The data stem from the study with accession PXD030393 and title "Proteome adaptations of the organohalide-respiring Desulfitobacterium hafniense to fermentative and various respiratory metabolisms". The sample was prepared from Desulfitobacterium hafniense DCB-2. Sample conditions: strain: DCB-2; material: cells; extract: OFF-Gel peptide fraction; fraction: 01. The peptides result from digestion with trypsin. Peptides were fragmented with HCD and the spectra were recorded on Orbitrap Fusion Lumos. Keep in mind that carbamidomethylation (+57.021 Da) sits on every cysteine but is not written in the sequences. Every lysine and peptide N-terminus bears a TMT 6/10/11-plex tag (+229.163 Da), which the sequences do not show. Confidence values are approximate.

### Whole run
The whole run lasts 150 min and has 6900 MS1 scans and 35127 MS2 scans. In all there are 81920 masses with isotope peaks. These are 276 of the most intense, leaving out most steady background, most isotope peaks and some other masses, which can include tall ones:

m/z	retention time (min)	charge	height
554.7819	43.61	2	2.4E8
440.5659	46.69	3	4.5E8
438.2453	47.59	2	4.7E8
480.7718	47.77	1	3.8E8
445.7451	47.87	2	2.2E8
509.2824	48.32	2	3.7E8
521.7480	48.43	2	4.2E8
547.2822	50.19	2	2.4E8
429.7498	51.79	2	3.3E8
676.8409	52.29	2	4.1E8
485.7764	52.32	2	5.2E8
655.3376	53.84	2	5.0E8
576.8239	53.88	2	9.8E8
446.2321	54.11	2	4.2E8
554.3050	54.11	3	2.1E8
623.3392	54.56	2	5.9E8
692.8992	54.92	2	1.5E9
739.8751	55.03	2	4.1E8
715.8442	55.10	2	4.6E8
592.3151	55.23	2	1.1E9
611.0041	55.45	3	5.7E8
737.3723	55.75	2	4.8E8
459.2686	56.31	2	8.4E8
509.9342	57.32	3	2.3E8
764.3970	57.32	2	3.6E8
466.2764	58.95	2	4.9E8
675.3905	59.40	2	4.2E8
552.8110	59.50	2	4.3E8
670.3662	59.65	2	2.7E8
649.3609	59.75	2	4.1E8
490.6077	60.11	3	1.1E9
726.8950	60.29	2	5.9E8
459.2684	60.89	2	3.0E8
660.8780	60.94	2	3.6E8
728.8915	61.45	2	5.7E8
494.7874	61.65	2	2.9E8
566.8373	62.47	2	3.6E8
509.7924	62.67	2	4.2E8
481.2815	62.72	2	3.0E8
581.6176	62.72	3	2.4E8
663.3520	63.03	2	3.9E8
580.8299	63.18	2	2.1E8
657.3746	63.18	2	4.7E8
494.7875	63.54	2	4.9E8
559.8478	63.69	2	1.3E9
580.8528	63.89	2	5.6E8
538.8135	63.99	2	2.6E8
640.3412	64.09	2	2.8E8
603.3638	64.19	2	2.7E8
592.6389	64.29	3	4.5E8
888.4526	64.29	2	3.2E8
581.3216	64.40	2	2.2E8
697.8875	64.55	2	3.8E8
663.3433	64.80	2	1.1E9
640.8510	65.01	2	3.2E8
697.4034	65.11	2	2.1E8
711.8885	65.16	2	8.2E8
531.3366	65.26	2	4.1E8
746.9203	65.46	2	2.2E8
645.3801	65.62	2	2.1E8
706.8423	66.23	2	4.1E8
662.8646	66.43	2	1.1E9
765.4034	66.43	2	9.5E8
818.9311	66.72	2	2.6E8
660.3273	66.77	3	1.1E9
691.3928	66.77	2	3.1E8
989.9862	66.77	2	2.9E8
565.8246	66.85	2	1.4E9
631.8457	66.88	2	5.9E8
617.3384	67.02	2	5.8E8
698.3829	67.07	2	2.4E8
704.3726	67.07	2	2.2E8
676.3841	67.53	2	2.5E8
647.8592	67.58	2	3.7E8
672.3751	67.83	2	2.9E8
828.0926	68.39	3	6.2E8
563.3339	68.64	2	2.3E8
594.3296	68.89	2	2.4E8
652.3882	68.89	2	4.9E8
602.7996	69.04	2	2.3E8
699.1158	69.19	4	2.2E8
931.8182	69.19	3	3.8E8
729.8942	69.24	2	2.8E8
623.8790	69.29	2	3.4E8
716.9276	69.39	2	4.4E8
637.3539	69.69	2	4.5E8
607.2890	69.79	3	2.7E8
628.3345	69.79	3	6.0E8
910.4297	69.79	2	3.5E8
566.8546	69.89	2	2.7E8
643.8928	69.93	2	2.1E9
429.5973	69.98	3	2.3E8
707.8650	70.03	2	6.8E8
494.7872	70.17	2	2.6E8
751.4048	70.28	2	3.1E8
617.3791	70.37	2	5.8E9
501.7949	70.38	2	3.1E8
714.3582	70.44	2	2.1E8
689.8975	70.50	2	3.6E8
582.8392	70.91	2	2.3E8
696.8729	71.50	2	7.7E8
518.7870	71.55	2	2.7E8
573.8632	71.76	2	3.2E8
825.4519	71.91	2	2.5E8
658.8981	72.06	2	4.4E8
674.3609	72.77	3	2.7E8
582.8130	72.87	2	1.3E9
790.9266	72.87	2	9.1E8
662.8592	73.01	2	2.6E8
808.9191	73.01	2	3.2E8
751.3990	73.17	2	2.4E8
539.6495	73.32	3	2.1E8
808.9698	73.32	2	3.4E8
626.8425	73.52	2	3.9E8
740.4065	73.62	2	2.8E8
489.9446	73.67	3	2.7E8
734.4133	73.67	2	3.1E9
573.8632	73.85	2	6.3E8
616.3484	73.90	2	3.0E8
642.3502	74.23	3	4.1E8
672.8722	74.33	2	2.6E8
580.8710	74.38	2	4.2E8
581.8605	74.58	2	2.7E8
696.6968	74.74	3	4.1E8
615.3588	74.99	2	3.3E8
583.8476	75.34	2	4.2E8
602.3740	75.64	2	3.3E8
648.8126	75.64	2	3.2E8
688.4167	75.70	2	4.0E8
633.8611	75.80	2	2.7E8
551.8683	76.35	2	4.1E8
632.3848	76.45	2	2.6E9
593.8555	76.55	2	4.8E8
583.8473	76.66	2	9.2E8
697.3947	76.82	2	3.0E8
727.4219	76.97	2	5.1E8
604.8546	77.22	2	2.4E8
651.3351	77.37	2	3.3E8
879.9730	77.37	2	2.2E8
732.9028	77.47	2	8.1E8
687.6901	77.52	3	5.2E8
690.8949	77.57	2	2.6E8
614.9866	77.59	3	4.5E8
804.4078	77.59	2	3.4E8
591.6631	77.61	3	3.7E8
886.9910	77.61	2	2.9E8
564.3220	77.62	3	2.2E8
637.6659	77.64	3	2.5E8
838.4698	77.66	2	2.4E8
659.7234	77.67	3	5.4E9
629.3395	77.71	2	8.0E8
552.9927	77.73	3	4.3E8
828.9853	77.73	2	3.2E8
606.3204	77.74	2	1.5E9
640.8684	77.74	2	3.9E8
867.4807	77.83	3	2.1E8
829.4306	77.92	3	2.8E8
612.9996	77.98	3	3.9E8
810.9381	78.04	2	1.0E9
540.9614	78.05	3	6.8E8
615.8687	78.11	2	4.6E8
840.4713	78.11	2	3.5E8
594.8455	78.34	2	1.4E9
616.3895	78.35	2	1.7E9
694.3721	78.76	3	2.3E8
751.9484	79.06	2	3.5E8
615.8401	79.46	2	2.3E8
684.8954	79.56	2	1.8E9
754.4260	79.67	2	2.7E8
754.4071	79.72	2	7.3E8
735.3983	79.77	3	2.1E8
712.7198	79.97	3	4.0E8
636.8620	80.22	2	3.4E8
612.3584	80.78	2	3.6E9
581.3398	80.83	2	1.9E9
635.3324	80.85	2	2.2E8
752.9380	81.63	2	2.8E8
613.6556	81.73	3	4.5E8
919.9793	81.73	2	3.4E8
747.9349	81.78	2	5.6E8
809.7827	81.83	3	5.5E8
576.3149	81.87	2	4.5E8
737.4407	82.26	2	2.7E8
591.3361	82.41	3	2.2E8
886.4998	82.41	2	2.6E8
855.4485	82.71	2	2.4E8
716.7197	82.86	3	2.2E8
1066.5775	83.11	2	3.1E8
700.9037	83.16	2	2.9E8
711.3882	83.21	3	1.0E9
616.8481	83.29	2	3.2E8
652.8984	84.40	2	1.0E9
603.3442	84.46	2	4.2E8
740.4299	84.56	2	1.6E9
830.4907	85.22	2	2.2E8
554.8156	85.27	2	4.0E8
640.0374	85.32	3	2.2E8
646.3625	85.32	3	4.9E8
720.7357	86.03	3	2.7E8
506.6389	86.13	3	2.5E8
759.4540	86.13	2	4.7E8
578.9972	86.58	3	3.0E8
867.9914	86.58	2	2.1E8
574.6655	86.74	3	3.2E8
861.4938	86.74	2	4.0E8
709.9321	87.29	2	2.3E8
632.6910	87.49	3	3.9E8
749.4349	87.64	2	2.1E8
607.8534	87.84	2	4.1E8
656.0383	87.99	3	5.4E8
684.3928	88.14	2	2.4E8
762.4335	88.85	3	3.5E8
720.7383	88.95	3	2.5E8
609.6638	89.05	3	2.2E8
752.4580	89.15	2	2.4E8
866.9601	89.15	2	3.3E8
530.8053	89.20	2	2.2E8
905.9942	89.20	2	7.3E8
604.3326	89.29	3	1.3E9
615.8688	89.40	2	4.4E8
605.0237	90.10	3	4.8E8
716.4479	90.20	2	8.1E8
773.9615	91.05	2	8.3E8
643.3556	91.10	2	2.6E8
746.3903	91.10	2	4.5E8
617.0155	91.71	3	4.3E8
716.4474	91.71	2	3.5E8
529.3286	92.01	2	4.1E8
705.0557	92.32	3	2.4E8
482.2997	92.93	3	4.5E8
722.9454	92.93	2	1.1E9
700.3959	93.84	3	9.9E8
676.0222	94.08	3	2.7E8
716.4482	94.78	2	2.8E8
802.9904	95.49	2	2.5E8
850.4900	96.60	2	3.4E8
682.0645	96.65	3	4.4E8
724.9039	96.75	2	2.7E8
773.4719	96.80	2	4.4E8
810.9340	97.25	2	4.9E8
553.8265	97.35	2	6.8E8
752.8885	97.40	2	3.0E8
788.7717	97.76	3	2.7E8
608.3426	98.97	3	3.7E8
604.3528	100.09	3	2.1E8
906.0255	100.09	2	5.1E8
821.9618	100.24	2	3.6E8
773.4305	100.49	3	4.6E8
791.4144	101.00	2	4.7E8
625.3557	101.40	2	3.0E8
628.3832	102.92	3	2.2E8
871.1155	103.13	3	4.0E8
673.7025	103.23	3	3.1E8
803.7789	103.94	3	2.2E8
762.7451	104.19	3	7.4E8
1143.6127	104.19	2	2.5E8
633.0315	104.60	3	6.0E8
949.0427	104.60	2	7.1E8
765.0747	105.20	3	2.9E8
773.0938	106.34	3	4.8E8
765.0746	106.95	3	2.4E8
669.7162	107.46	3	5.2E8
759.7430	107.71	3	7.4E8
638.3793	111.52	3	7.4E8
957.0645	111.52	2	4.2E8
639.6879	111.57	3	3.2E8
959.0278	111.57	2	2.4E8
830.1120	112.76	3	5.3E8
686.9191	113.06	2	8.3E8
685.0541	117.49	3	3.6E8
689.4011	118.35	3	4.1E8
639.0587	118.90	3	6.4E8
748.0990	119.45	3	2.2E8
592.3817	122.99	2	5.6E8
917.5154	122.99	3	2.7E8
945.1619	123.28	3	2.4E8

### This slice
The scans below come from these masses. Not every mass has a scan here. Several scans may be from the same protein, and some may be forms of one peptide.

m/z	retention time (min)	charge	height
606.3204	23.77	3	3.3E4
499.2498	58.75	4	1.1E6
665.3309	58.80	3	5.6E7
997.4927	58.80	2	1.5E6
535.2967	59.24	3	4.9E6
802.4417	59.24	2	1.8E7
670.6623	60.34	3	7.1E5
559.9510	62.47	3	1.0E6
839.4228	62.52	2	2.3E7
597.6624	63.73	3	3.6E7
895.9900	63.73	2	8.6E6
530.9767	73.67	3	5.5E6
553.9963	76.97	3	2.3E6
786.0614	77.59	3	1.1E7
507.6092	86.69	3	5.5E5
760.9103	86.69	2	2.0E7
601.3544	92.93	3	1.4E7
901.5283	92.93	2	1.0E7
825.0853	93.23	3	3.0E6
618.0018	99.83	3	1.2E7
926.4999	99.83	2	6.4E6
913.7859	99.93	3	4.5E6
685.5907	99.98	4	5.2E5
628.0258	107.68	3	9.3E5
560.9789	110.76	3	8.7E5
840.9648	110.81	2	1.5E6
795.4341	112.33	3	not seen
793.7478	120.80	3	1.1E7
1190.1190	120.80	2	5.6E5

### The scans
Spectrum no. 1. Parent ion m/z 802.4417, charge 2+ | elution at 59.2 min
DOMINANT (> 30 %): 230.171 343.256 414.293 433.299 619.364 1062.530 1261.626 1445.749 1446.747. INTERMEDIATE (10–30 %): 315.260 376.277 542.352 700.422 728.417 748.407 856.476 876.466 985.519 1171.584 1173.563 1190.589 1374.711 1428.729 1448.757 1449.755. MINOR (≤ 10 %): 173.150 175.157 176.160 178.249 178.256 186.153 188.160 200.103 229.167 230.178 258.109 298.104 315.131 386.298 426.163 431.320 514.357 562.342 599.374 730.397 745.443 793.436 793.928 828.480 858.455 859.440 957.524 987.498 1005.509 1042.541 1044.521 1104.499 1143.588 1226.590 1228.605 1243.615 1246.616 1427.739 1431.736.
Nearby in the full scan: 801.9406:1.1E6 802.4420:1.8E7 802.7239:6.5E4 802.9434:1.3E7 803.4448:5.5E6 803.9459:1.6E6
Shortlist:
1. LAQGEQEGEGK - 99%
Fragment annotation:
- 230.171: tag ion
- 343.256: b1
- 414.293: b2
- 433.299: y2
- 619.364: y4
- 1062.530: y8
- 1261.626: y10
- 315.260: a1
- 542.352: b3
- 728.417: b5
- 985.519: b7
- 748.407: y5
- 876.466: y6
- 1171.584: b9
- 856.476: b6
- 700.422: a5
- 1190.589: y9
- 1173.563: y9-NH3
- 376.277: y1
- 793.928: p-NH3^2
- 599.374: b4
- 859.440: y6-NH3
- 1042.541: b8
- 514.357: a3
- 957.524: a7
- 562.342: y3
- 793.436: p-H2O^2
- 1005.509: y7
- 1143.588: a9
- 386.298: a2
- 828.480: a6
- 1228.605: b10
- 730.397: y5-H2O
- 1243.615: y10-H2O
- 315.131: int(QGE)
- 858.455: y6-H2O
- 1044.521: y8-H2O
- 987.498: y7-H2O
- 200.103: int(AQ)
- 258.109: int(EQ)

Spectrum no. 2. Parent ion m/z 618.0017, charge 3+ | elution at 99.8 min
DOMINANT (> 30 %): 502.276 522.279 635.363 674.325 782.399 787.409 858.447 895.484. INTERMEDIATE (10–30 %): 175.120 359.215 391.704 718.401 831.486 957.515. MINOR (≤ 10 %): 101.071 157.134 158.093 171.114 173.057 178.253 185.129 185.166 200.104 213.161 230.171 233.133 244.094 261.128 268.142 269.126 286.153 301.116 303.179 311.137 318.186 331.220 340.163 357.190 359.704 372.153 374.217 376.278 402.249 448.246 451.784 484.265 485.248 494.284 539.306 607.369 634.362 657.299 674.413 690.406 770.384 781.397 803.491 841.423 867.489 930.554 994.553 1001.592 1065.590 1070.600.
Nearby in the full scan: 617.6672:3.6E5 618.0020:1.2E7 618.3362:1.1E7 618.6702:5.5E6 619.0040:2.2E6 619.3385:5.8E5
Shortlist:
1. EYLM[Oxidation]LVALGDQAQR - 99%
Fragment annotation:
- 635.363: b3
- 782.399: b4
- 858.447: y8
- 674.325: y6
- 522.279: b2
- 895.484: b5
- 502.276: y4
- 787.409: y7
- 718.401: b4-CH4SO
- 175.120: y1
- 359.215: b1
- 957.515: y9
- 831.486: b5-CH4SO
- 607.369: a3
- 867.489: a5
- 286.153: y2-NH3
- 494.284: a2
- 157.134: int(AL-CO)
- 994.553: b6
- 485.248: y4-NH3
- 1065.590: b7
- 374.217: y3
- 301.116: int(GDQ)
- 185.166: int(LV-CO)
- 1070.600: y10
- 372.153: int(GDQA)
- 230.171: tag ion
- 484.265: y4-H2O
- 303.179: y2
- 657.299: y6-NH3
- 930.554: b6-CH4SO
- 200.104: int(QA)
- 158.093: y1-NH3
- 841.423: y8-NH3
- 171.114: int(VA)
- 244.094: int(DQ)
- 185.129: int(AL)
- 331.220: a1
- 1001.592: b7-CH4SO
- 357.190: y3-NH3
- 101.071: Imm-Q
- 233.133: int(LM[Oxidation]-CO)
- 213.161: int(LV)
- 770.384: y7-NH3
- 261.128: int(LM[Oxidation])
- 173.057: int(GD)

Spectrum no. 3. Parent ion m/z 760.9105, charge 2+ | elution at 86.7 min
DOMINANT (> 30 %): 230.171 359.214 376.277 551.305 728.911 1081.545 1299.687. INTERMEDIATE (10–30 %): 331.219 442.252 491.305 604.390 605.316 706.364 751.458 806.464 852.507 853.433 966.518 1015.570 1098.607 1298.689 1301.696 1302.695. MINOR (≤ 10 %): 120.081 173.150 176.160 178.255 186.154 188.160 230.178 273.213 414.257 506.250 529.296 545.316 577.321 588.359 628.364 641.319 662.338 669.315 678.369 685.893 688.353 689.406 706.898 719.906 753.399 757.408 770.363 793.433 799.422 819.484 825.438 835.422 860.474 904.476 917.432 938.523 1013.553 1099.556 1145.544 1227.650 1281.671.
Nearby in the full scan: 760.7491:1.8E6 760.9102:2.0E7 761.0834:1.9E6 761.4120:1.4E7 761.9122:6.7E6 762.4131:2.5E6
Shortlist:
1. EM[Oxidation]YTFLDK - 99%
Fragment annotation:
- 728.911: p-CH4SO^2
- 230.171: tag ion
- 376.277: y1
- 359.214: b1
- 1081.545: b7-CH4SO
- 331.219: a1
- 751.458: y4
- 706.364: b4-CH4SO
- 442.252: b2-CH4SO
- 853.433: b5-CH4SO
- 491.305: y2
- 852.507: y5
- 605.316: b3-CH4SO
- 1098.607: y7-CH4SO
- 604.390: y3
- 966.518: b6-CH4SO
- 1015.570: y6
- 506.250: b2
- 120.081: Imm-F
- 1145.544: b7
- 641.319: a3
- 770.363: b4
- 917.432: b5
- 669.315: b3

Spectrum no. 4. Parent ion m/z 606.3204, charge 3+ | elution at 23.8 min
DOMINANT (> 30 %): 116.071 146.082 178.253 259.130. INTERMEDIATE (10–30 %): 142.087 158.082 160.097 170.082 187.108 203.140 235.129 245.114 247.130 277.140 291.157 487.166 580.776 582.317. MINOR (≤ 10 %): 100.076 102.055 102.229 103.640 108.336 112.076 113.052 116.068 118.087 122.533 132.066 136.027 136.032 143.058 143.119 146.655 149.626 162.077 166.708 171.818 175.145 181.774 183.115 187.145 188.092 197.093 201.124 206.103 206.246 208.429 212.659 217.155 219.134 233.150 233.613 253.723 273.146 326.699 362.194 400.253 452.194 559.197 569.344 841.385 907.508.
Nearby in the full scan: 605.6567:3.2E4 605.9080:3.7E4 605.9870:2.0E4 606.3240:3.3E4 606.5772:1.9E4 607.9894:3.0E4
Shortlist: unidentified

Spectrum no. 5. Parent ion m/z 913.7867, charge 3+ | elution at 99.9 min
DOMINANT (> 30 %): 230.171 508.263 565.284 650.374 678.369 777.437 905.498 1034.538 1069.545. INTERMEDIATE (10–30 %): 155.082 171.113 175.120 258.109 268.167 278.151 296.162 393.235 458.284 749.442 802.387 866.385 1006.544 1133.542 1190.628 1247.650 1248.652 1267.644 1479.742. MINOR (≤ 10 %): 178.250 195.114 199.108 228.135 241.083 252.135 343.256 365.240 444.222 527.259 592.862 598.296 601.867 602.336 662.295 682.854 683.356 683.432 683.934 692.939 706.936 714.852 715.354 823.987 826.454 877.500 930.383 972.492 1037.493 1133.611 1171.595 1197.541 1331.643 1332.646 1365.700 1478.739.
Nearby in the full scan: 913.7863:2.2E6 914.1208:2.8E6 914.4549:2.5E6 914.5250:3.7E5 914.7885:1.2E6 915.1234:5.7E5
Shortlist:
1. YDGLVQEVGGPPTPGIGFAM[Oxidation]GM[Oxidation]ER - 99%
Fragment annotation:
- 678.369: b4
- 777.437: b5
- 230.171: tag ion
- 1034.538: b7
- 905.498: b6
- 565.284: b3
- 650.374: a4
- 508.263: b2
- 155.082: int(GP)
- 1133.542: y11-CH4SO
- 1248.652: b10+i
- 296.162: int(PPT)
- 1247.650: b10
- 866.385: y8-CH4SO
- 1190.628: b9
- 268.167: int(PGI)
- 1006.544: a7
- 258.109: int(QE)
- 749.442: a5
- 171.113: int(GL)
- 393.235: b1
- 175.120: y1
- 278.151: int(PPT-H2O)
- 195.114: int(PP)
- 662.295: y6-CH4SO
- 252.135: int(GPP)
- 1332.646: y13-CH4SO+i
- 1133.611: b8
- 1331.643: y13-CH4SO
- 877.500: a6
- 444.222: y4-CH4SO
- 199.108: int(PT)
- 1197.541: y11
- 228.135: int(VQ)
- 930.383: y8
- 365.240: a1

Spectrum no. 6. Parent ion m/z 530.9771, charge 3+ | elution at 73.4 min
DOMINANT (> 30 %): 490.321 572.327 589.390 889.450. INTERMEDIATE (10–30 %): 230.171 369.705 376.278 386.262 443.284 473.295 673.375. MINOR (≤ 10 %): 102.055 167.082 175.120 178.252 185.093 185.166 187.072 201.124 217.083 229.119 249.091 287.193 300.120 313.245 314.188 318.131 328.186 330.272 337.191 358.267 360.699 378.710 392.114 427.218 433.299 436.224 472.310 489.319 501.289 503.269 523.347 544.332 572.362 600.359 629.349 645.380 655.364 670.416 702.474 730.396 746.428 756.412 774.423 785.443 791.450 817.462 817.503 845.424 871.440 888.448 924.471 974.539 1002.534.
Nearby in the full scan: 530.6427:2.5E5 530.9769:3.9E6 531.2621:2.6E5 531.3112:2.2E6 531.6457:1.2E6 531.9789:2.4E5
Shortlist:
1. GVGETTDIVNK - 99%
Fragment annotation:
- 889.450: b7
- 490.321: y2
- 589.390: y3
- 572.327: b4
- 376.278: y1
- 230.171: tag ion
- 673.375: b5
- 443.284: b3
- 386.262: b2
- 473.295: y2-NH3
- 655.364: b5-H2O
- 544.332: a4
- 1002.534: b8
- 201.124: int(DI-CO)
- 774.423: b6
- 702.474: y4
- 871.440: b7-H2O
- 358.267: a2
- 217.083: int(TD)
- 756.412: b6-H2O
- 287.193: b1
- 645.380: a5
- 572.362: y3-NH3
- 300.120: int(TTD-H2O)
- 817.503: y5
- 328.186: int(DIV)
- 187.072: int(GE)
- 318.131: int(TTD)
- 102.055: Imm-E
- 746.428: a6
- 229.119: int(DI)
- 974.539: a8
- 472.310: y2-H2O

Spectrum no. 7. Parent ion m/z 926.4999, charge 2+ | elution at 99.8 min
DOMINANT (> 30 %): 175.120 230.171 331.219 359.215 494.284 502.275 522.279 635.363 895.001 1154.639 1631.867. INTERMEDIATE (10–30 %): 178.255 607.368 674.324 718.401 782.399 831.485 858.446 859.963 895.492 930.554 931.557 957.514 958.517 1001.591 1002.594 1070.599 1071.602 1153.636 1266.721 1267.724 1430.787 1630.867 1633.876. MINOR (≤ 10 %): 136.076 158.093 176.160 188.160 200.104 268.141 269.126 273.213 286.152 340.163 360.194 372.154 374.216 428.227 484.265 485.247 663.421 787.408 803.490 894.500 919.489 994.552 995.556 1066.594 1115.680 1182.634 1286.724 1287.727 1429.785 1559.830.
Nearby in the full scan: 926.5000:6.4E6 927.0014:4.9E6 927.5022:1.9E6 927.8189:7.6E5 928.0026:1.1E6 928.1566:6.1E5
The same neutral mass as scan 2, in a different charge state and at about the same time. Recurring here: that scan's y1, y3, y4, y6, y7, y8, y9 and y10.
Shortlist:
1. EYLM[Oxidation]LVALGDQAQR - 99%
Fragment annotation:
- 502.275: y4
- 359.215: b1
- 230.171: tag ion
- 522.279: b2
- 635.363: b3
- 494.284: a2
- 331.219: a1
- 175.120: y1
- 718.401: b4-CH4SO
- 831.485: b5-CH4SO
- 1153.636: y11-CH4SO
- 931.557: b6-CH4SO+i
- 858.446: y8
- 1071.602: y10+i
- 1002.594: b7-CH4SO+i
- 930.554: b6-CH4SO
- 607.368: a3
- 958.517: y9+i
- 1070.599: y10
- 1001.591: b7-CH4SO
- 957.514: y9
- 782.399: b4
- 1266.721: y12-CH4SO
- 895.492: b5
- 674.324: y6
- 286.152: y2-NH3
- 787.408: y7
- 1429.785: y13-CH4SO
- 484.265: y4-H2O
- 158.093: y1-NH3
- 485.247: y4-NH3
- 200.104: int(QA)
- 374.216: y3
- 894.500: p-CH4SO^2
- 136.076: Imm-Y
- 995.556: b6+i
- 372.154: int(GDQA)
- 360.194: int(M[Oxidation]LV)
- 994.552: b6
- 1286.724: b10-CH4SO

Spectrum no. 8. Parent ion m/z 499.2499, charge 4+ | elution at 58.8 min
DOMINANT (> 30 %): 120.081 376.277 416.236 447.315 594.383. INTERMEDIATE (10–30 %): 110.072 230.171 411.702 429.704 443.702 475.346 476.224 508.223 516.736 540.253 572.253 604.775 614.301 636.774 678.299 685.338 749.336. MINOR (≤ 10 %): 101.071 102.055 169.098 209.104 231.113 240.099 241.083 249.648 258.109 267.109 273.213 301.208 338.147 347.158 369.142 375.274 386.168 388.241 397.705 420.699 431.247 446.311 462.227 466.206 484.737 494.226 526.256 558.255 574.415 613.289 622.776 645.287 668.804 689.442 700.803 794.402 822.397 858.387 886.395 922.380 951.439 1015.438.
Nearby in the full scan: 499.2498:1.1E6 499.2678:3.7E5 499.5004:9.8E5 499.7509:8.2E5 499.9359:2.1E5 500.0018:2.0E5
Shortlist:
1. ADM[Oxidation]DAHEQEQFAK - 99%
Fragment annotation:
- 376.277: y1
- 447.315: y2
- 120.081: Imm-F
- 416.236: b2
- 594.383: y3
- 508.223: b7^2
- 572.253: b8^2
- 749.336: b5
- 110.072: Imm-H
- 678.299: b4
- 443.702: b6^2
- 614.301: b4-CH4SO
- 685.338: b5-CH4SO
- 230.171: tag ion
- 636.774: b9^2
- 240.099: int(EQ-H2O)
- 822.397: b6-CH4SO
- 886.395: b6
- 301.208: b1
- 101.071: Imm-Q
- 700.803: b10^2
- 1015.438: b7
- 951.439: b7-CH4SO
- 209.104: int(AH)
- 258.109: int(EQ)
- 102.055: Imm-E
- 267.109: int(HE)
- 388.241: a2
- 338.147: int(AHE)
- 273.213: a1
- 386.168: int(QEQ)
- 466.206: int(AHEQ)

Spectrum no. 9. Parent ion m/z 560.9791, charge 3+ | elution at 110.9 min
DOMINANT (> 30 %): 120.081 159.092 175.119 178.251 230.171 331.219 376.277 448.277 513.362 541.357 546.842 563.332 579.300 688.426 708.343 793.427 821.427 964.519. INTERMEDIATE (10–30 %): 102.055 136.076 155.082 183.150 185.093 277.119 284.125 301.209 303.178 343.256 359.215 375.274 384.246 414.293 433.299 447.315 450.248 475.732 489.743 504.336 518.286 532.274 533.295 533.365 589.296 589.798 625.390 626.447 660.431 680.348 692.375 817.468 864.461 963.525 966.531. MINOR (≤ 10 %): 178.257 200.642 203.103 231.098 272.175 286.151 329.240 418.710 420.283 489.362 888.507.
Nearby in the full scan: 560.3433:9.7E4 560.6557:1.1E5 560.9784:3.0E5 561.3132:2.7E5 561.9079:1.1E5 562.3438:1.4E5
Shortlist:
1. TPIFEATELFQR - 99%
Fragment annotation:
- 230.171: tag ion
- 120.081: Imm-F
- 541.357: b3
- 331.219: b1
- 513.362: a3
- 688.426: b4
- 793.427: y6
- 175.119: y1
- 563.332: y4
- 817.468: b5
- 102.055: Imm-E
- 450.248: y3
- 692.375: y5
- 864.461: y7
- 660.431: a4
- 303.178: y2
- 286.151: y2-NH3
- 888.507: b6

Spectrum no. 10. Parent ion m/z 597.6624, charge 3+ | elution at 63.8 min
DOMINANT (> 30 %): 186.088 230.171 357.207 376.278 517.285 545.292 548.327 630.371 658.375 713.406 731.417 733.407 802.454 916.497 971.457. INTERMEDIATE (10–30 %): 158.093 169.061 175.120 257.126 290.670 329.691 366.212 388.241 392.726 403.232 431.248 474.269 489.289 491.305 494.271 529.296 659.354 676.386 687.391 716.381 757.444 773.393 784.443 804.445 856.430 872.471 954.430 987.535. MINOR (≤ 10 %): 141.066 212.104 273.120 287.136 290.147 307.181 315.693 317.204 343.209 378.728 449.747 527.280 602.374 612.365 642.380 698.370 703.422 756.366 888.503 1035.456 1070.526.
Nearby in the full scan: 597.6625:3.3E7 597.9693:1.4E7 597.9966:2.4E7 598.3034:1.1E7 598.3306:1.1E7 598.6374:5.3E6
Shortlist:
1. SAELTANAAGQGDK - 99%
Fragment annotation:
- 548.327: y3
- 630.371: b4
- 517.285: b3
- 733.407: y5
- 731.417: b5
- 376.278: y1
- 713.406: b5-H2O
- 802.454: b6
- 658.375: y4-H2O
- 230.171: tag ion
- 916.497: b7
- 186.088: int(AN)
- 804.445: y6
- 491.305: y2
- 659.354: y4-NH3
- 676.386: y4
- 784.443: b6-H2O
- 987.535: b8
- 388.241: b2
- 257.126: int(ANA)
- 329.691: y4-H2O^2
- 489.289: a3
- 716.381: y5-NH3
- 158.093: int(AN-CO)
- 602.374: a4
- 287.136: int(TAN)
- 703.422: a5
- 317.204: b1
- 888.503: a7

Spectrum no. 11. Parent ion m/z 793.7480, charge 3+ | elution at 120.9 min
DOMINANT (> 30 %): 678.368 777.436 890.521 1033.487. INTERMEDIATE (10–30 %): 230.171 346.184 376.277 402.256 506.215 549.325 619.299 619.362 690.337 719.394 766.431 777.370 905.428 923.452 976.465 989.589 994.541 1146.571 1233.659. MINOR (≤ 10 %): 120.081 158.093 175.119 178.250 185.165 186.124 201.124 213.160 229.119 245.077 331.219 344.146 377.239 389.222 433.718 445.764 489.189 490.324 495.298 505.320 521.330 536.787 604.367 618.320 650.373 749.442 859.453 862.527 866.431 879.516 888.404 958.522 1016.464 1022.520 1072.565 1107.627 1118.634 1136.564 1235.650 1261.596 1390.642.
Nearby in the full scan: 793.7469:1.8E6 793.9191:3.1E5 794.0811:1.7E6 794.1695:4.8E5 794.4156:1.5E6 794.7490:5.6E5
Shortlist:
1. TAFEVLVEDIGAQSAICGGGR - 99%
Fragment annotation:
- 777.436: b5
- 678.368: b4
- 890.521: b6
- 1033.487: y11
- 777.370: y8
- 1233.659: b9
- 905.428: y9
- 506.215: y5
- 976.465: y10
- 230.171: tag ion
- 549.325: b3
- 989.589: b7
- 690.337: y7
- 619.299: y6
- 402.256: b2
- 346.184: y4
- 1146.571: y12
- 201.124: int(EV-CO)
- 749.442: a5
- 229.119: int(EV)
- 489.189: y5-NH3
- 344.146: int(VED)
- 1390.642: y14
- 1261.596: y13
- 650.373: a4
- 120.081: Imm-F
- 185.165: int(VL-CO)
- 888.404: y9-NH3
- 1016.464: y11-NH3
- 213.160: int(VL)
- 1118.634: b8
- 245.077: int(ED)
- 175.119: y1
- 862.527: a6
- 331.219: b1
- 521.330: a3
- 158.093: y1-NH3

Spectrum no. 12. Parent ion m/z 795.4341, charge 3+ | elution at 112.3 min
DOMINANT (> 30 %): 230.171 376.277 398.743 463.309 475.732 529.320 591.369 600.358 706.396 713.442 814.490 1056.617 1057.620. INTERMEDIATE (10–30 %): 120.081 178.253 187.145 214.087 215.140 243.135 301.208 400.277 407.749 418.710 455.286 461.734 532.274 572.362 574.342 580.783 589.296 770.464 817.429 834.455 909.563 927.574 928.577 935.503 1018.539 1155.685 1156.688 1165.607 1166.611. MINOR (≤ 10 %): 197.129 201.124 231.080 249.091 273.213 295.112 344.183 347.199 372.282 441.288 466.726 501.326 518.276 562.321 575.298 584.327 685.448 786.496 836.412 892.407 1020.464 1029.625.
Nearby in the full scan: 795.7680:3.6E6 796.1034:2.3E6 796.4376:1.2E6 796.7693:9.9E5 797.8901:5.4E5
Shortlist:
1. AVEALTLEVFM[Oxidation]TQDQSK - 99%
Fragment annotation:
- 600.358: b4
- 814.490: b6
- 713.442: b5
- 529.320: b3
- 1057.620: b8+i
- 463.309: y2
- 230.171: tag ion
- 1056.617: b8
- 591.369: y3
- 376.277: y1
- 706.396: y4
- 120.081: Imm-F
- 935.503: y6
- 909.563: b7-H2O
- 400.277: b2
- 574.342: y3-NH3
- 301.208: b1
- 928.577: b7+i
- 927.574: b7
- 834.455: y5
- 243.135: int(LE)
- 1018.539: y7-CH4SO
- 1156.688: b9+i
- 215.140: int(LT)
- 1155.685: b9
- 187.145: int(LT-CO)
- 817.429: y5-NH3
- 572.362: a4
- 1166.611: y8-CH4SO+i
- 1165.607: y8-CH4SO
- 295.112: int(FM[Oxidation])
- 685.448: a5
- 786.496: a6
- 372.282: a2
- 344.183: int(TLE)
- 249.091: int(M[Oxidation]T)
- 501.326: a3
- 197.129: int(LT-H2O)
- 273.213: a1
- 231.080: int(M[Oxidation]T-H2O)

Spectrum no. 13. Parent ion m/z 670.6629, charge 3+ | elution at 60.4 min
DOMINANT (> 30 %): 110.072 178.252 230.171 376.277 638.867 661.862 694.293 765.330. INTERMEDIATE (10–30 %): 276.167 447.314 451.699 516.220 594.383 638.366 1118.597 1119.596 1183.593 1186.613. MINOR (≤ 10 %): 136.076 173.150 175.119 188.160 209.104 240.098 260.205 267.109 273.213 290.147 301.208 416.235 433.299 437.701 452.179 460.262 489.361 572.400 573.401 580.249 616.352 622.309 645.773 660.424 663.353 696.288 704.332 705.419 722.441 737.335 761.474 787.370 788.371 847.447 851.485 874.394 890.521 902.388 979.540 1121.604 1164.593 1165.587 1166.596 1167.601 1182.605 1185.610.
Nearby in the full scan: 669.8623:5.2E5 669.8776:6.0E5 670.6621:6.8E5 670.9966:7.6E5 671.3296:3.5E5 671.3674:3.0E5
Compared with scan 8, the neutral mass is about 16.00 Da heavier. Shared peaks include that scan's b1, b2, y1, y2 and y3. Moved by the same mass, divided by the ion's charge: that scan's b4 to 694.293, b5 to 765.330, b6 to 902.388, b6^2 to 451.699, b7^2 to 516.220.
Shortlist:
1. ADM[Dioxidation]DAHEQEQFAK - 90%
Fragment annotation:
- 230.171: tag ion
- 110.072: Imm-H
- 765.330: b5
- 694.293: b4
- 376.277: y1
- 447.314: y2
- 594.383: y3
- 451.699: b6^2
- 516.220: b7^2
- 722.441: y4
- 851.485: y5
- 416.235: b2
- 580.249: b8^2
- 874.394: a6
- 902.388: b6
- 737.335: a5
- 273.213: a1
- 705.419: y4-NH3
- 979.540: y6
- 301.208: b1

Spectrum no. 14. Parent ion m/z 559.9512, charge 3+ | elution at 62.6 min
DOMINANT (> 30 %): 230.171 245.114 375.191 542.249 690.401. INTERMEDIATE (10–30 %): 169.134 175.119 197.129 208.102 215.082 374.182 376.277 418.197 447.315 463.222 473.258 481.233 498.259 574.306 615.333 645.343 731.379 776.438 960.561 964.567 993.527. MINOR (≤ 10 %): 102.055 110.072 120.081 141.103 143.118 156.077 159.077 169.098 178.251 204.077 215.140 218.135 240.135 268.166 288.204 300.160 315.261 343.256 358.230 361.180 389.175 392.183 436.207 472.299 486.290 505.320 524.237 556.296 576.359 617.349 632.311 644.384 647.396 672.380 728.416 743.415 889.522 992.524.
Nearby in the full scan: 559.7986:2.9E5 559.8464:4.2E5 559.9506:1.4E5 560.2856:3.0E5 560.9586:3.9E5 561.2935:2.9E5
Shortlist:
1. QQEILQEM[Oxidation]EER - 90%
Fragment annotation:
- 230.171: tag ion
- 615.333: b3
- 208.102: y3-H2O^2
- 175.119: y1
- 358.230: b1
- 728.416: b4
- 486.290: b2
- 102.055: Imm-E

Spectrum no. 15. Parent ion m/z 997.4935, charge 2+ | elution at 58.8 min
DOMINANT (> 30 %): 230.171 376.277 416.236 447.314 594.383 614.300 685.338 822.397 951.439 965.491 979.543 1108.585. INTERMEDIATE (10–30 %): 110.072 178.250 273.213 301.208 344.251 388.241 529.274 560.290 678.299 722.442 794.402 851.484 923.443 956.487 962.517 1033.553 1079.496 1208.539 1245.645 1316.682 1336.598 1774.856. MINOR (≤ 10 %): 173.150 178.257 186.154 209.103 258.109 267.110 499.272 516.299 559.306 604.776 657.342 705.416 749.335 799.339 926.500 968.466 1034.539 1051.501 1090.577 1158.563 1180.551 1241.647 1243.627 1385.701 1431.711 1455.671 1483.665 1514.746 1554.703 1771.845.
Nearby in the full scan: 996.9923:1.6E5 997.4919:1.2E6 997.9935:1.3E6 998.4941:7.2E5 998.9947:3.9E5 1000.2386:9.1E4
Same neutral mass as scan 8, in a different charge state and at about the same time. Shared peaks include that scan's b1, b2, b4, b5, y1, y2 and y3.
Shortlist:
1. ADM[Oxidation]DAHEQEQFAK - 99%
Fragment annotation:
- 614.300: b4-CH4SO
- 965.491: p-CH4SO^2
- 230.171: tag ion
- 416.236: b2
- 376.277: y1
- 979.543: y6
- 447.314: y2
- 594.383: y3
- 1108.585: y7
- 685.338: b5-CH4SO
- 951.439: b7-CH4SO
- 822.397: b6-CH4SO
- 722.442: y4
- 1245.645: y8
- 388.241: a2
- 1316.682: y9
- 851.484: y5
- 1208.539: b9-CH4SO
- 1079.496: b8-CH4SO
- 1336.598: b10-CH4SO
- 273.213: a1
- 678.299: b4
- 301.208: b1
- 962.517: y6-NH3
- 110.072: Imm-H
- 1483.665: b11-CH4SO
- 705.416: y4-NH3
- 1514.746: y11-CH4SO
- 1090.577: y7-H2O
- 749.335: b5
- 1431.711: y10
- 499.272: b3-CH4SO
- 1554.703: b12-CH4SO

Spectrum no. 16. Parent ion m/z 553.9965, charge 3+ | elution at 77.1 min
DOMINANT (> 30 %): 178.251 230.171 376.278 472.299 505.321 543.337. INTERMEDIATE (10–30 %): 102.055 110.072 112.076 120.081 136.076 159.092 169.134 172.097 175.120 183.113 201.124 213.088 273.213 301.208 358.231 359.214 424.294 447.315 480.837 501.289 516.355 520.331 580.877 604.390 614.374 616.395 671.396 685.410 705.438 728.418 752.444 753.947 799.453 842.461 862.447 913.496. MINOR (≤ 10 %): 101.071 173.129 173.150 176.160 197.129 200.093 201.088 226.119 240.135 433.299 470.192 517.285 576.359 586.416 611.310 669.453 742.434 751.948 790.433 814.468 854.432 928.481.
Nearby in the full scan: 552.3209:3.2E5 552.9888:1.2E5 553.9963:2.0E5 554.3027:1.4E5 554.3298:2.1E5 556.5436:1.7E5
Shortlist:
1. EIAQGNLTVEK - 99%
Fragment annotation:
- 230.171: tag ion
- 376.278: y1
- 505.321: y2
- 472.299: b2
- 543.337: b3
- 604.390: y3
- 842.461: b6
- 359.214: b1
- 671.396: b4
- 705.438: y4
- 102.055: Imm-E
- 728.418: b5
- 101.071: Imm-Q
- 814.468: a6

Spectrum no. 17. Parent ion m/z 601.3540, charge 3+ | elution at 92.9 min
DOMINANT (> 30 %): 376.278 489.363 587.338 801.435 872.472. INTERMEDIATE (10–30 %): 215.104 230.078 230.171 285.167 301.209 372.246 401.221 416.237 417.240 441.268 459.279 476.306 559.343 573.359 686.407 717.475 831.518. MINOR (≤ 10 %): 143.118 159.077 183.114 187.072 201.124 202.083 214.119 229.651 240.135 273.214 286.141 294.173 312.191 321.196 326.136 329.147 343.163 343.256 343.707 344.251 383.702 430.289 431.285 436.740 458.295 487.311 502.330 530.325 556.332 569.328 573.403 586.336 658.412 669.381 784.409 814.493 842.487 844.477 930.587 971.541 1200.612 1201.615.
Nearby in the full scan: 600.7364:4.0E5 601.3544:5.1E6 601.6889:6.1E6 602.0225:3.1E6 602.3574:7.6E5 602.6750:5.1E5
Shortlist:
1. AASQVDAVNDLLK - 99%
Fragment annotation:
- 587.338: b4
- 801.435: b6
- 376.278: y1
- 489.363: y2
- 872.472: b7
- 230.171: tag ion
- 831.518: y5
- 459.279: b3
- 372.246: b2
- 717.475: y4
- 686.407: b5
- 215.104: int(VD)
- 230.078: int(ND)
- 559.343: a4
- 301.209: b1
- 441.268: b3-H2O
- 569.328: b4-H2O
- 343.163: int(QVD)
- 329.147: int(VND)
- 814.493: y5-NH3
- 971.541: b8
- 1201.615: b10+i
- 844.477: a7
- 286.141: int(VDA)
- 1200.612: b10
- 658.412: a5
- 344.251: a2
- 669.381: b5-NH3
- 187.072: int(DA)
- 273.214: a1
- 214.119: int(VN)
- 159.077: int(AS)
- 784.409: b6-NH3
- 202.083: int(ND-CO)
- 930.587: y6
- 431.285: a3

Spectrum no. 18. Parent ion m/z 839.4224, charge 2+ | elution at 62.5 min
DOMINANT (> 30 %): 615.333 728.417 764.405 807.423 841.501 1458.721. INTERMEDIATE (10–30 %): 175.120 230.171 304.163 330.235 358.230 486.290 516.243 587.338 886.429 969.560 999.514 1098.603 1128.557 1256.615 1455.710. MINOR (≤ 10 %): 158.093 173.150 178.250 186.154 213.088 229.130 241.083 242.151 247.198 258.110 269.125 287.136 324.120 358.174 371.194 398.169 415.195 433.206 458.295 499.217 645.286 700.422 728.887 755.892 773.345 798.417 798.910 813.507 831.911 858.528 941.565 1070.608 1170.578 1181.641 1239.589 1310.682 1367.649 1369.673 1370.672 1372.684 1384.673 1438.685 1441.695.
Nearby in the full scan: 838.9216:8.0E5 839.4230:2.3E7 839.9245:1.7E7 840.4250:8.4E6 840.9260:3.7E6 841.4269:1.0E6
The same neutral mass as scan 14, at another charge and at about the same time. Shared peaks include scan 14's b1, b2, b3, b4 and y1.
Shortlist:
1. QQEILQEM[Oxidation]EER - 99%
Fragment annotation:
- 807.423: p-CH4SO^2
- 615.333: b3
- 728.417: b4
- 841.501: b5
- 230.171: tag ion
- 304.163: y2
- 175.120: y1
- 358.230: b1
- 969.560: b6
- 1256.615: y10-CH4SO
- 1098.603: b7
- 330.235: a1
- 999.514: y8-CH4SO
- 516.243: y4-CH4SO
- 486.290: b2
- 886.429: y7-CH4SO
- 1128.557: y9-CH4SO
- 587.338: a3
- 700.422: a4
- 158.093: y1-NH3
- 773.345: y6-CH4SO
- 371.194: int(QEI)
- 433.206: y3
- 1181.641: b8-CH4SO
- 1070.608: a7
- 287.136: y2-NH3
- 1310.682: b9-CH4SO
- 458.295: a2
- 415.195: y3-H2O
- 941.565: a6
- 813.507: a5
- 645.286: y5-CH4SO

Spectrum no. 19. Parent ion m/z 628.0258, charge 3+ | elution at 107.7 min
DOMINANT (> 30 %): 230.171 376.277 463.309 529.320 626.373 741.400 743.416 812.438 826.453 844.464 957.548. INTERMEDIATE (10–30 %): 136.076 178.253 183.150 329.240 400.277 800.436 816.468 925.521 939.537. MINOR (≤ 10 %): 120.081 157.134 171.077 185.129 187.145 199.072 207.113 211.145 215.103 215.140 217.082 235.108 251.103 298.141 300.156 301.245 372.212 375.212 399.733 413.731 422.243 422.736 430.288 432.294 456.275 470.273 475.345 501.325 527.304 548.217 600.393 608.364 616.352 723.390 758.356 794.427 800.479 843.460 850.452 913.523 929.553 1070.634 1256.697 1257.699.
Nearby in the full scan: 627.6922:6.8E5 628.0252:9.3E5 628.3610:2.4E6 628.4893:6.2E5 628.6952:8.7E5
Shortlist:
1. VAEVDTLLADYSK - 99%
Fragment annotation:
- 743.416: b5
- 844.464: b6
- 463.309: y2
- 826.453: b6-H2O
- 529.320: b3
- 741.400: y4
- 626.373: y3
- 376.277: y1
- 812.438: y5
- 230.171: tag ion
- 957.548: b7
- 136.076: Imm-Y
- 329.240: b1
- 400.277: b2
- 939.537: b7-H2O
- 925.521: y6
- 816.468: a6
- 199.072: int(DT-H2O)
- 301.245: a1
- 929.553: a7
- 251.103: int(YS)
- 501.325: a3
- 300.156: int(AEV)
- 157.134: int(LA-CO)
- 185.129: int(LA)
- 794.427: y5-H2O
- 187.145: int(TL-CO)
- 217.082: int(DT)
- 215.103: int(VD)
- 1257.699: b10+i
- 215.140: int(TL)
- 723.390: y4-H2O
- 1070.634: b8
- 1256.697: b10
- 608.364: y3-H2O

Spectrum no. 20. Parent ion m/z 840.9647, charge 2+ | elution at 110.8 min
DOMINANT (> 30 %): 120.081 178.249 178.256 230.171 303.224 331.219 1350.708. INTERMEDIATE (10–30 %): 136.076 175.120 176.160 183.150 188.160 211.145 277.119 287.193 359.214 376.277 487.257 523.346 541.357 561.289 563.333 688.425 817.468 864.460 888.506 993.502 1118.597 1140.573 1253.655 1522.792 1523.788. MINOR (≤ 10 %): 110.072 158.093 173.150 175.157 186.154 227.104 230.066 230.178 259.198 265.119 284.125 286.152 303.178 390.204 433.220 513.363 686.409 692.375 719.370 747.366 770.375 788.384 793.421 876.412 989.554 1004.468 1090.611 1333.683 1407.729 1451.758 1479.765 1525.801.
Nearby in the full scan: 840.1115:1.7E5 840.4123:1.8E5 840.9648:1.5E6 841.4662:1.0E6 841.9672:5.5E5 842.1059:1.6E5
The same neutral mass as scan 9, at another charge and at about the same time. Recurring here: that scan's b5, b6, y1, y2, y4, y5, y6 and y7.
Shortlist:
1. TPIFEATELFQR - 99%
Fragment annotation:
- 230.171: tag ion
- 1350.708: y11
- 331.219: b1
- 303.224: a1
- 120.081: Imm-F
- 864.460: y7
- 175.120: y1
- 1140.573: y9
- 183.150: int(PI-CO)
- 563.333: y4
- 523.346: b3-H2O
- 1118.597: b8
- 817.468: b5
- 688.425: b4
- 993.502: y8
- 487.257: int(PIFE)
- 211.145: int(PI)
- 541.357: b3
- 277.119: int(FE)
- 888.506: b6
- 1253.655: y10
- 692.375: y5
- 286.152: y2-NH3
- 303.178: y2
- 1333.683: y11-NH3
- 989.554: b7
- 793.421: y6
- 158.093: y1-NH3
- 433.220: y3-NH3
- 390.204: int(IFE)
- 513.363: a3

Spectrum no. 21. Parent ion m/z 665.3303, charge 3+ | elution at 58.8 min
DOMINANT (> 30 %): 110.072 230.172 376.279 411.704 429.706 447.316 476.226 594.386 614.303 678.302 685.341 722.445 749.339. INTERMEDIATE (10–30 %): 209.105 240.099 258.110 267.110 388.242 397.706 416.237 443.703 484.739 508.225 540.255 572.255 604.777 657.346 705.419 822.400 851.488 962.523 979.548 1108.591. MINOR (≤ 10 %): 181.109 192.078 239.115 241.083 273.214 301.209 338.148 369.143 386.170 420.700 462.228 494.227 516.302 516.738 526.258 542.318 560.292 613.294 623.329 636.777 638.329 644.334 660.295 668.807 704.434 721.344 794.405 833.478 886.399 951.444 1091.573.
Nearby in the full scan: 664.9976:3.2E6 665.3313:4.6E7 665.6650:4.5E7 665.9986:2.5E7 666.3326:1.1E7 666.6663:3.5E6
The same neutral mass as scan 8, in a different charge state and at about the same time. Shared peaks include scan 8's b6, b6^2, b7^2, b8^2, b9^2, y1, y2 and y3.
Shortlist:
1. ADM[Oxidation]DAHEQEQFAK - 99%
Fragment annotation:
- 614.303: b4-CH4SO
- 110.072: Imm-H
- 685.341: b5-CH4SO
- 447.316: y2
- 594.386: y3
- 376.279: y1
- 678.302: b4
- 749.339: b5
- 230.172: tag ion
- 722.445: y4
- 416.237: b2
- 851.488: y5
- 443.703: b6^2
- 508.225: b7^2
- 388.242: a2
- 979.548: y6
- 209.105: int(AH)
- 705.419: y4-NH3
- 240.099: int(EQ-H2O)
- 822.400: b6-CH4SO
- 1108.591: y7
- 258.110: int(EQ)
- 962.523: y6-NH3
- 572.255: b8^2
- 267.110: int(HE)
- 338.148: int(AHE)
- 636.777: b9^2
- 951.444: b7-CH4SO
- 301.209: b1
- 181.109: int(AH-CO)
- 833.478: y5-H2O
- 273.214: a1
- 623.329: y8^2
- 721.344: a5
- 704.434: y4-H2O
- 1091.573: y7-NH3
- 886.399: b6
- 386.170: int(QEQ)
- 239.115: int(HE-CO)
- 660.295: b4-H2O

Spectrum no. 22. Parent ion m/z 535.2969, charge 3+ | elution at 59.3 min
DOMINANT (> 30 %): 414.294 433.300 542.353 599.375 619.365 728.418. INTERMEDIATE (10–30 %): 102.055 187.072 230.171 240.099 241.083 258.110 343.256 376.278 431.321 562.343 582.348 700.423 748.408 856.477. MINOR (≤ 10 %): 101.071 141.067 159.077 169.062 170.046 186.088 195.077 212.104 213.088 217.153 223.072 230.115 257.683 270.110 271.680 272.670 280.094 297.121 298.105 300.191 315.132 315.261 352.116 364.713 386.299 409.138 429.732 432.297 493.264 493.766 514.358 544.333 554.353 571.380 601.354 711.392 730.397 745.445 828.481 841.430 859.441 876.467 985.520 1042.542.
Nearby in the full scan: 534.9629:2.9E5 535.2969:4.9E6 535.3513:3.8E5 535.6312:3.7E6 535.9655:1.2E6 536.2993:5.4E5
Same neutral mass as scan 1, in a different charge state and at about the same time. Shared peaks include that scan's b7, b8, y1, y2, y3, y4, y5 and y6.
Shortlist:
1. LAQGEQEGEGK - 99%
Fragment annotation:
- 433.300: y2
- 619.365: y4
- 728.418: b5
- 599.375: b4
- 542.353: b3
- 414.294: b2
- 700.423: a5
- 230.171: tag ion
- 343.256: b1
- 187.072: int(GE)
- 748.408: y5
- 562.343: y3
- 102.055: Imm-E
- 376.278: y1
- 856.477: b6
- 582.348: b4-NH3
- 240.099: int(EQ-H2O)
- 258.110: int(EQ)
- 101.071: Imm-Q
- 514.358: a3
- 730.397: y5-H2O
- 159.077: int(GE-CO)
- 315.261: a1
- 169.062: int(GE-H2O)
- 544.333: y3-H2O
- 828.481: a6
- 859.441: y6-NH3
- 601.354: y4-H2O
- 297.121: int(QGE-H2O)
- 386.299: a2
- 315.132: int(QGE)
- 272.670: y3-H2O^2
- 429.732: y6-H2O^2
- 985.520: b7
- 711.392: b5-NH3
- 186.088: int(QG)
- 571.380: a4
- 230.115: int(EQ-CO)
- 1042.542: b8
- 876.467: y6
- 217.153: y2^2

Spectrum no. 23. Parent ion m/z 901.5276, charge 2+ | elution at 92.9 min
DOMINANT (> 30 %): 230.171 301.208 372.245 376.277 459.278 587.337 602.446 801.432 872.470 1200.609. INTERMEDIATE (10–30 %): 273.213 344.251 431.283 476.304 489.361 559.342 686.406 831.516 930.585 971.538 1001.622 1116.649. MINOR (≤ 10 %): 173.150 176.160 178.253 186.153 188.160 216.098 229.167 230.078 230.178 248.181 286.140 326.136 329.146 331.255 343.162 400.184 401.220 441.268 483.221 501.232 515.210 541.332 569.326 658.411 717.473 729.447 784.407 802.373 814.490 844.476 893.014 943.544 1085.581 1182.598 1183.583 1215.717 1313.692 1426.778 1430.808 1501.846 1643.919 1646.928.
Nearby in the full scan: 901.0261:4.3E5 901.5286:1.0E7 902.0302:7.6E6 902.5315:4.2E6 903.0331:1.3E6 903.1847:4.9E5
The same neutral mass as scan 17, at another charge and at about the same time. The peaks in common include that scan's b7, b8, b10, y1, y2, y4, y5 and y6.
Shortlist:
1. AASQVDAVNDLLK - 99%
Fragment annotation:
- 230.171: tag ion
- 801.432: b6
- 587.337: b4
- 376.277: y1
- 301.208: b1
- 1200.609: b10
- 872.470: b7
- 602.446: y3
- 372.245: b2
- 459.278: b3
- 489.361: y2
- 273.213: a1
- 559.342: a4
- 1001.622: y7
- 831.516: y5
- 971.538: b8
- 686.406: b5
- 344.251: a2
- 1116.649: y8
- 431.283: a3
- 930.585: y6
- 717.473: y4
- 569.326: b4-H2O
- 1313.692: b11
- 1085.581: b9
- 658.411: a5
- 943.544: a8
- 1215.717: y9
- 343.162: int(QVD)
- 1183.583: b10-NH3
- 286.140: int(VDA)
- 844.476: a7
- 1426.778: b12
- 329.146: int(VND)
- 216.098: int(SQ)
- 893.014: p-NH3^2
- 230.078: int(ND)
- 1430.808: y11
- 400.184: int(DAVN)
- 814.490: y5-NH3
- 441.268: b3-H2O
- 784.407: b6-NH3
- 1182.598: b10-H2O
- 1501.846: y12

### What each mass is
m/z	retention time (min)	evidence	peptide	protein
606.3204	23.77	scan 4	unlabelled	-
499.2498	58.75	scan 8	ADM[Oxidation]DAHEQEQFAK	Methyl-accepting chemotaxis sensory transducer (B8FS10)
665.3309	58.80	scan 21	ADM[Oxidation]DAHEQEQFAK	Methyl-accepting chemotaxis sensory transducer (B8FS10)
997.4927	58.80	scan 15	ADM[Oxidation]DAHEQEQFAK	Methyl-accepting chemotaxis sensory transducer (B8FS10)
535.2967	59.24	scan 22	LAQGEQEGEGK	hisS
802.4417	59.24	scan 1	LAQGEQEGEGK	hisS
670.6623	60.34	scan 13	ADM[Dioxidation]DAHEQEQFAK	Methyl-accepting chemotaxis sensory transducer (B8FS10)
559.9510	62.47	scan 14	QQEILQEM[Oxidation]EER	Methyl-accepting chemotaxis sensory transducer (B8FS10)
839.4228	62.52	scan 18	QQEILQEM[Oxidation]EER	Methyl-accepting chemotaxis sensory transducer (B8FS10)
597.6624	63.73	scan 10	SAELTANAAGQGDK	Methyl-accepting chemotaxis sensory transducer (B8FS10)
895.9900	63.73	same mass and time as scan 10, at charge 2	SAELTANAAGQGDK	Methyl-accepting chemotaxis sensory transducer (B8FS10)
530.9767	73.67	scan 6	GVGETTDIVNK	hisS
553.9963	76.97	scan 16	EIAQGNLTVEK	Methyl-accepting chemotaxis sensory transducer (B8FS10)
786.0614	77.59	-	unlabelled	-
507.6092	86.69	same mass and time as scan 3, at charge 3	EM[Oxidation]YTFLDK	hisS
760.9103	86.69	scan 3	EM[Oxidation]YTFLDK	hisS
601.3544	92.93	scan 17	AASQVDAVNDLLK	Methyl-accepting chemotaxis sensory transducer (B8FS10)
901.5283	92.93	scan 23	AASQVDAVNDLLK	Methyl-accepting chemotaxis sensory transducer (B8FS10)
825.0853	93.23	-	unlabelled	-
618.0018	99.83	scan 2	EYLM[Oxidation]LVALGDQAQR	hisS
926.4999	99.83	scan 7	EYLM[Oxidation]LVALGDQAQR	hisS
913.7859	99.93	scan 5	YDGLVQEVGGPPTPGIGFAM[Oxidation]GM[Oxidation]ER	hisS
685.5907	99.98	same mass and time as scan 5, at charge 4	YDGLVQEVGGPPTPGIGFAM[Oxidation]GM[Oxidation]ER	hisS
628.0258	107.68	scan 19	VAEVDTLLADYSK	Methyl-accepting chemotaxis sensory transducer (B8FS10)
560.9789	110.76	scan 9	TPIFEATELFQR	hisS
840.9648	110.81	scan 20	TPIFEATELFQR	hisS
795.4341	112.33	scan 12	AVEALTLEVFM[Oxidation]TQDQSK	Methyl-accepting chemotaxis sensory transducer (B8FS10)
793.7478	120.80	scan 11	TAFEVLVEDIGAQSAICGGGR	hisS
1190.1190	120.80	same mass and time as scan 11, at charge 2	TAFEVLVEDIGAQSAICGGGR	hisS

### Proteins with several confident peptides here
- Scans 1, 2, 3, 5, 6, 7, 9, 11, 20 and 22: 7 peptides of Histidine--tRNA ligase (hisS, B8FQR7). These scans cover residues 41-71, 265-309 and 316-340 of its 424 residues.
- Scans 8, 10, 12, 13, 14, 15, 16, 17, 18, 19, 21 and 23: 7 peptides of Methyl-accepting chemotaxis sensory transducer (Dhaf_2112, B8FS10). These scans cover residues 65-118, 153-165, 228-238 and 341-354 of its 571 residues.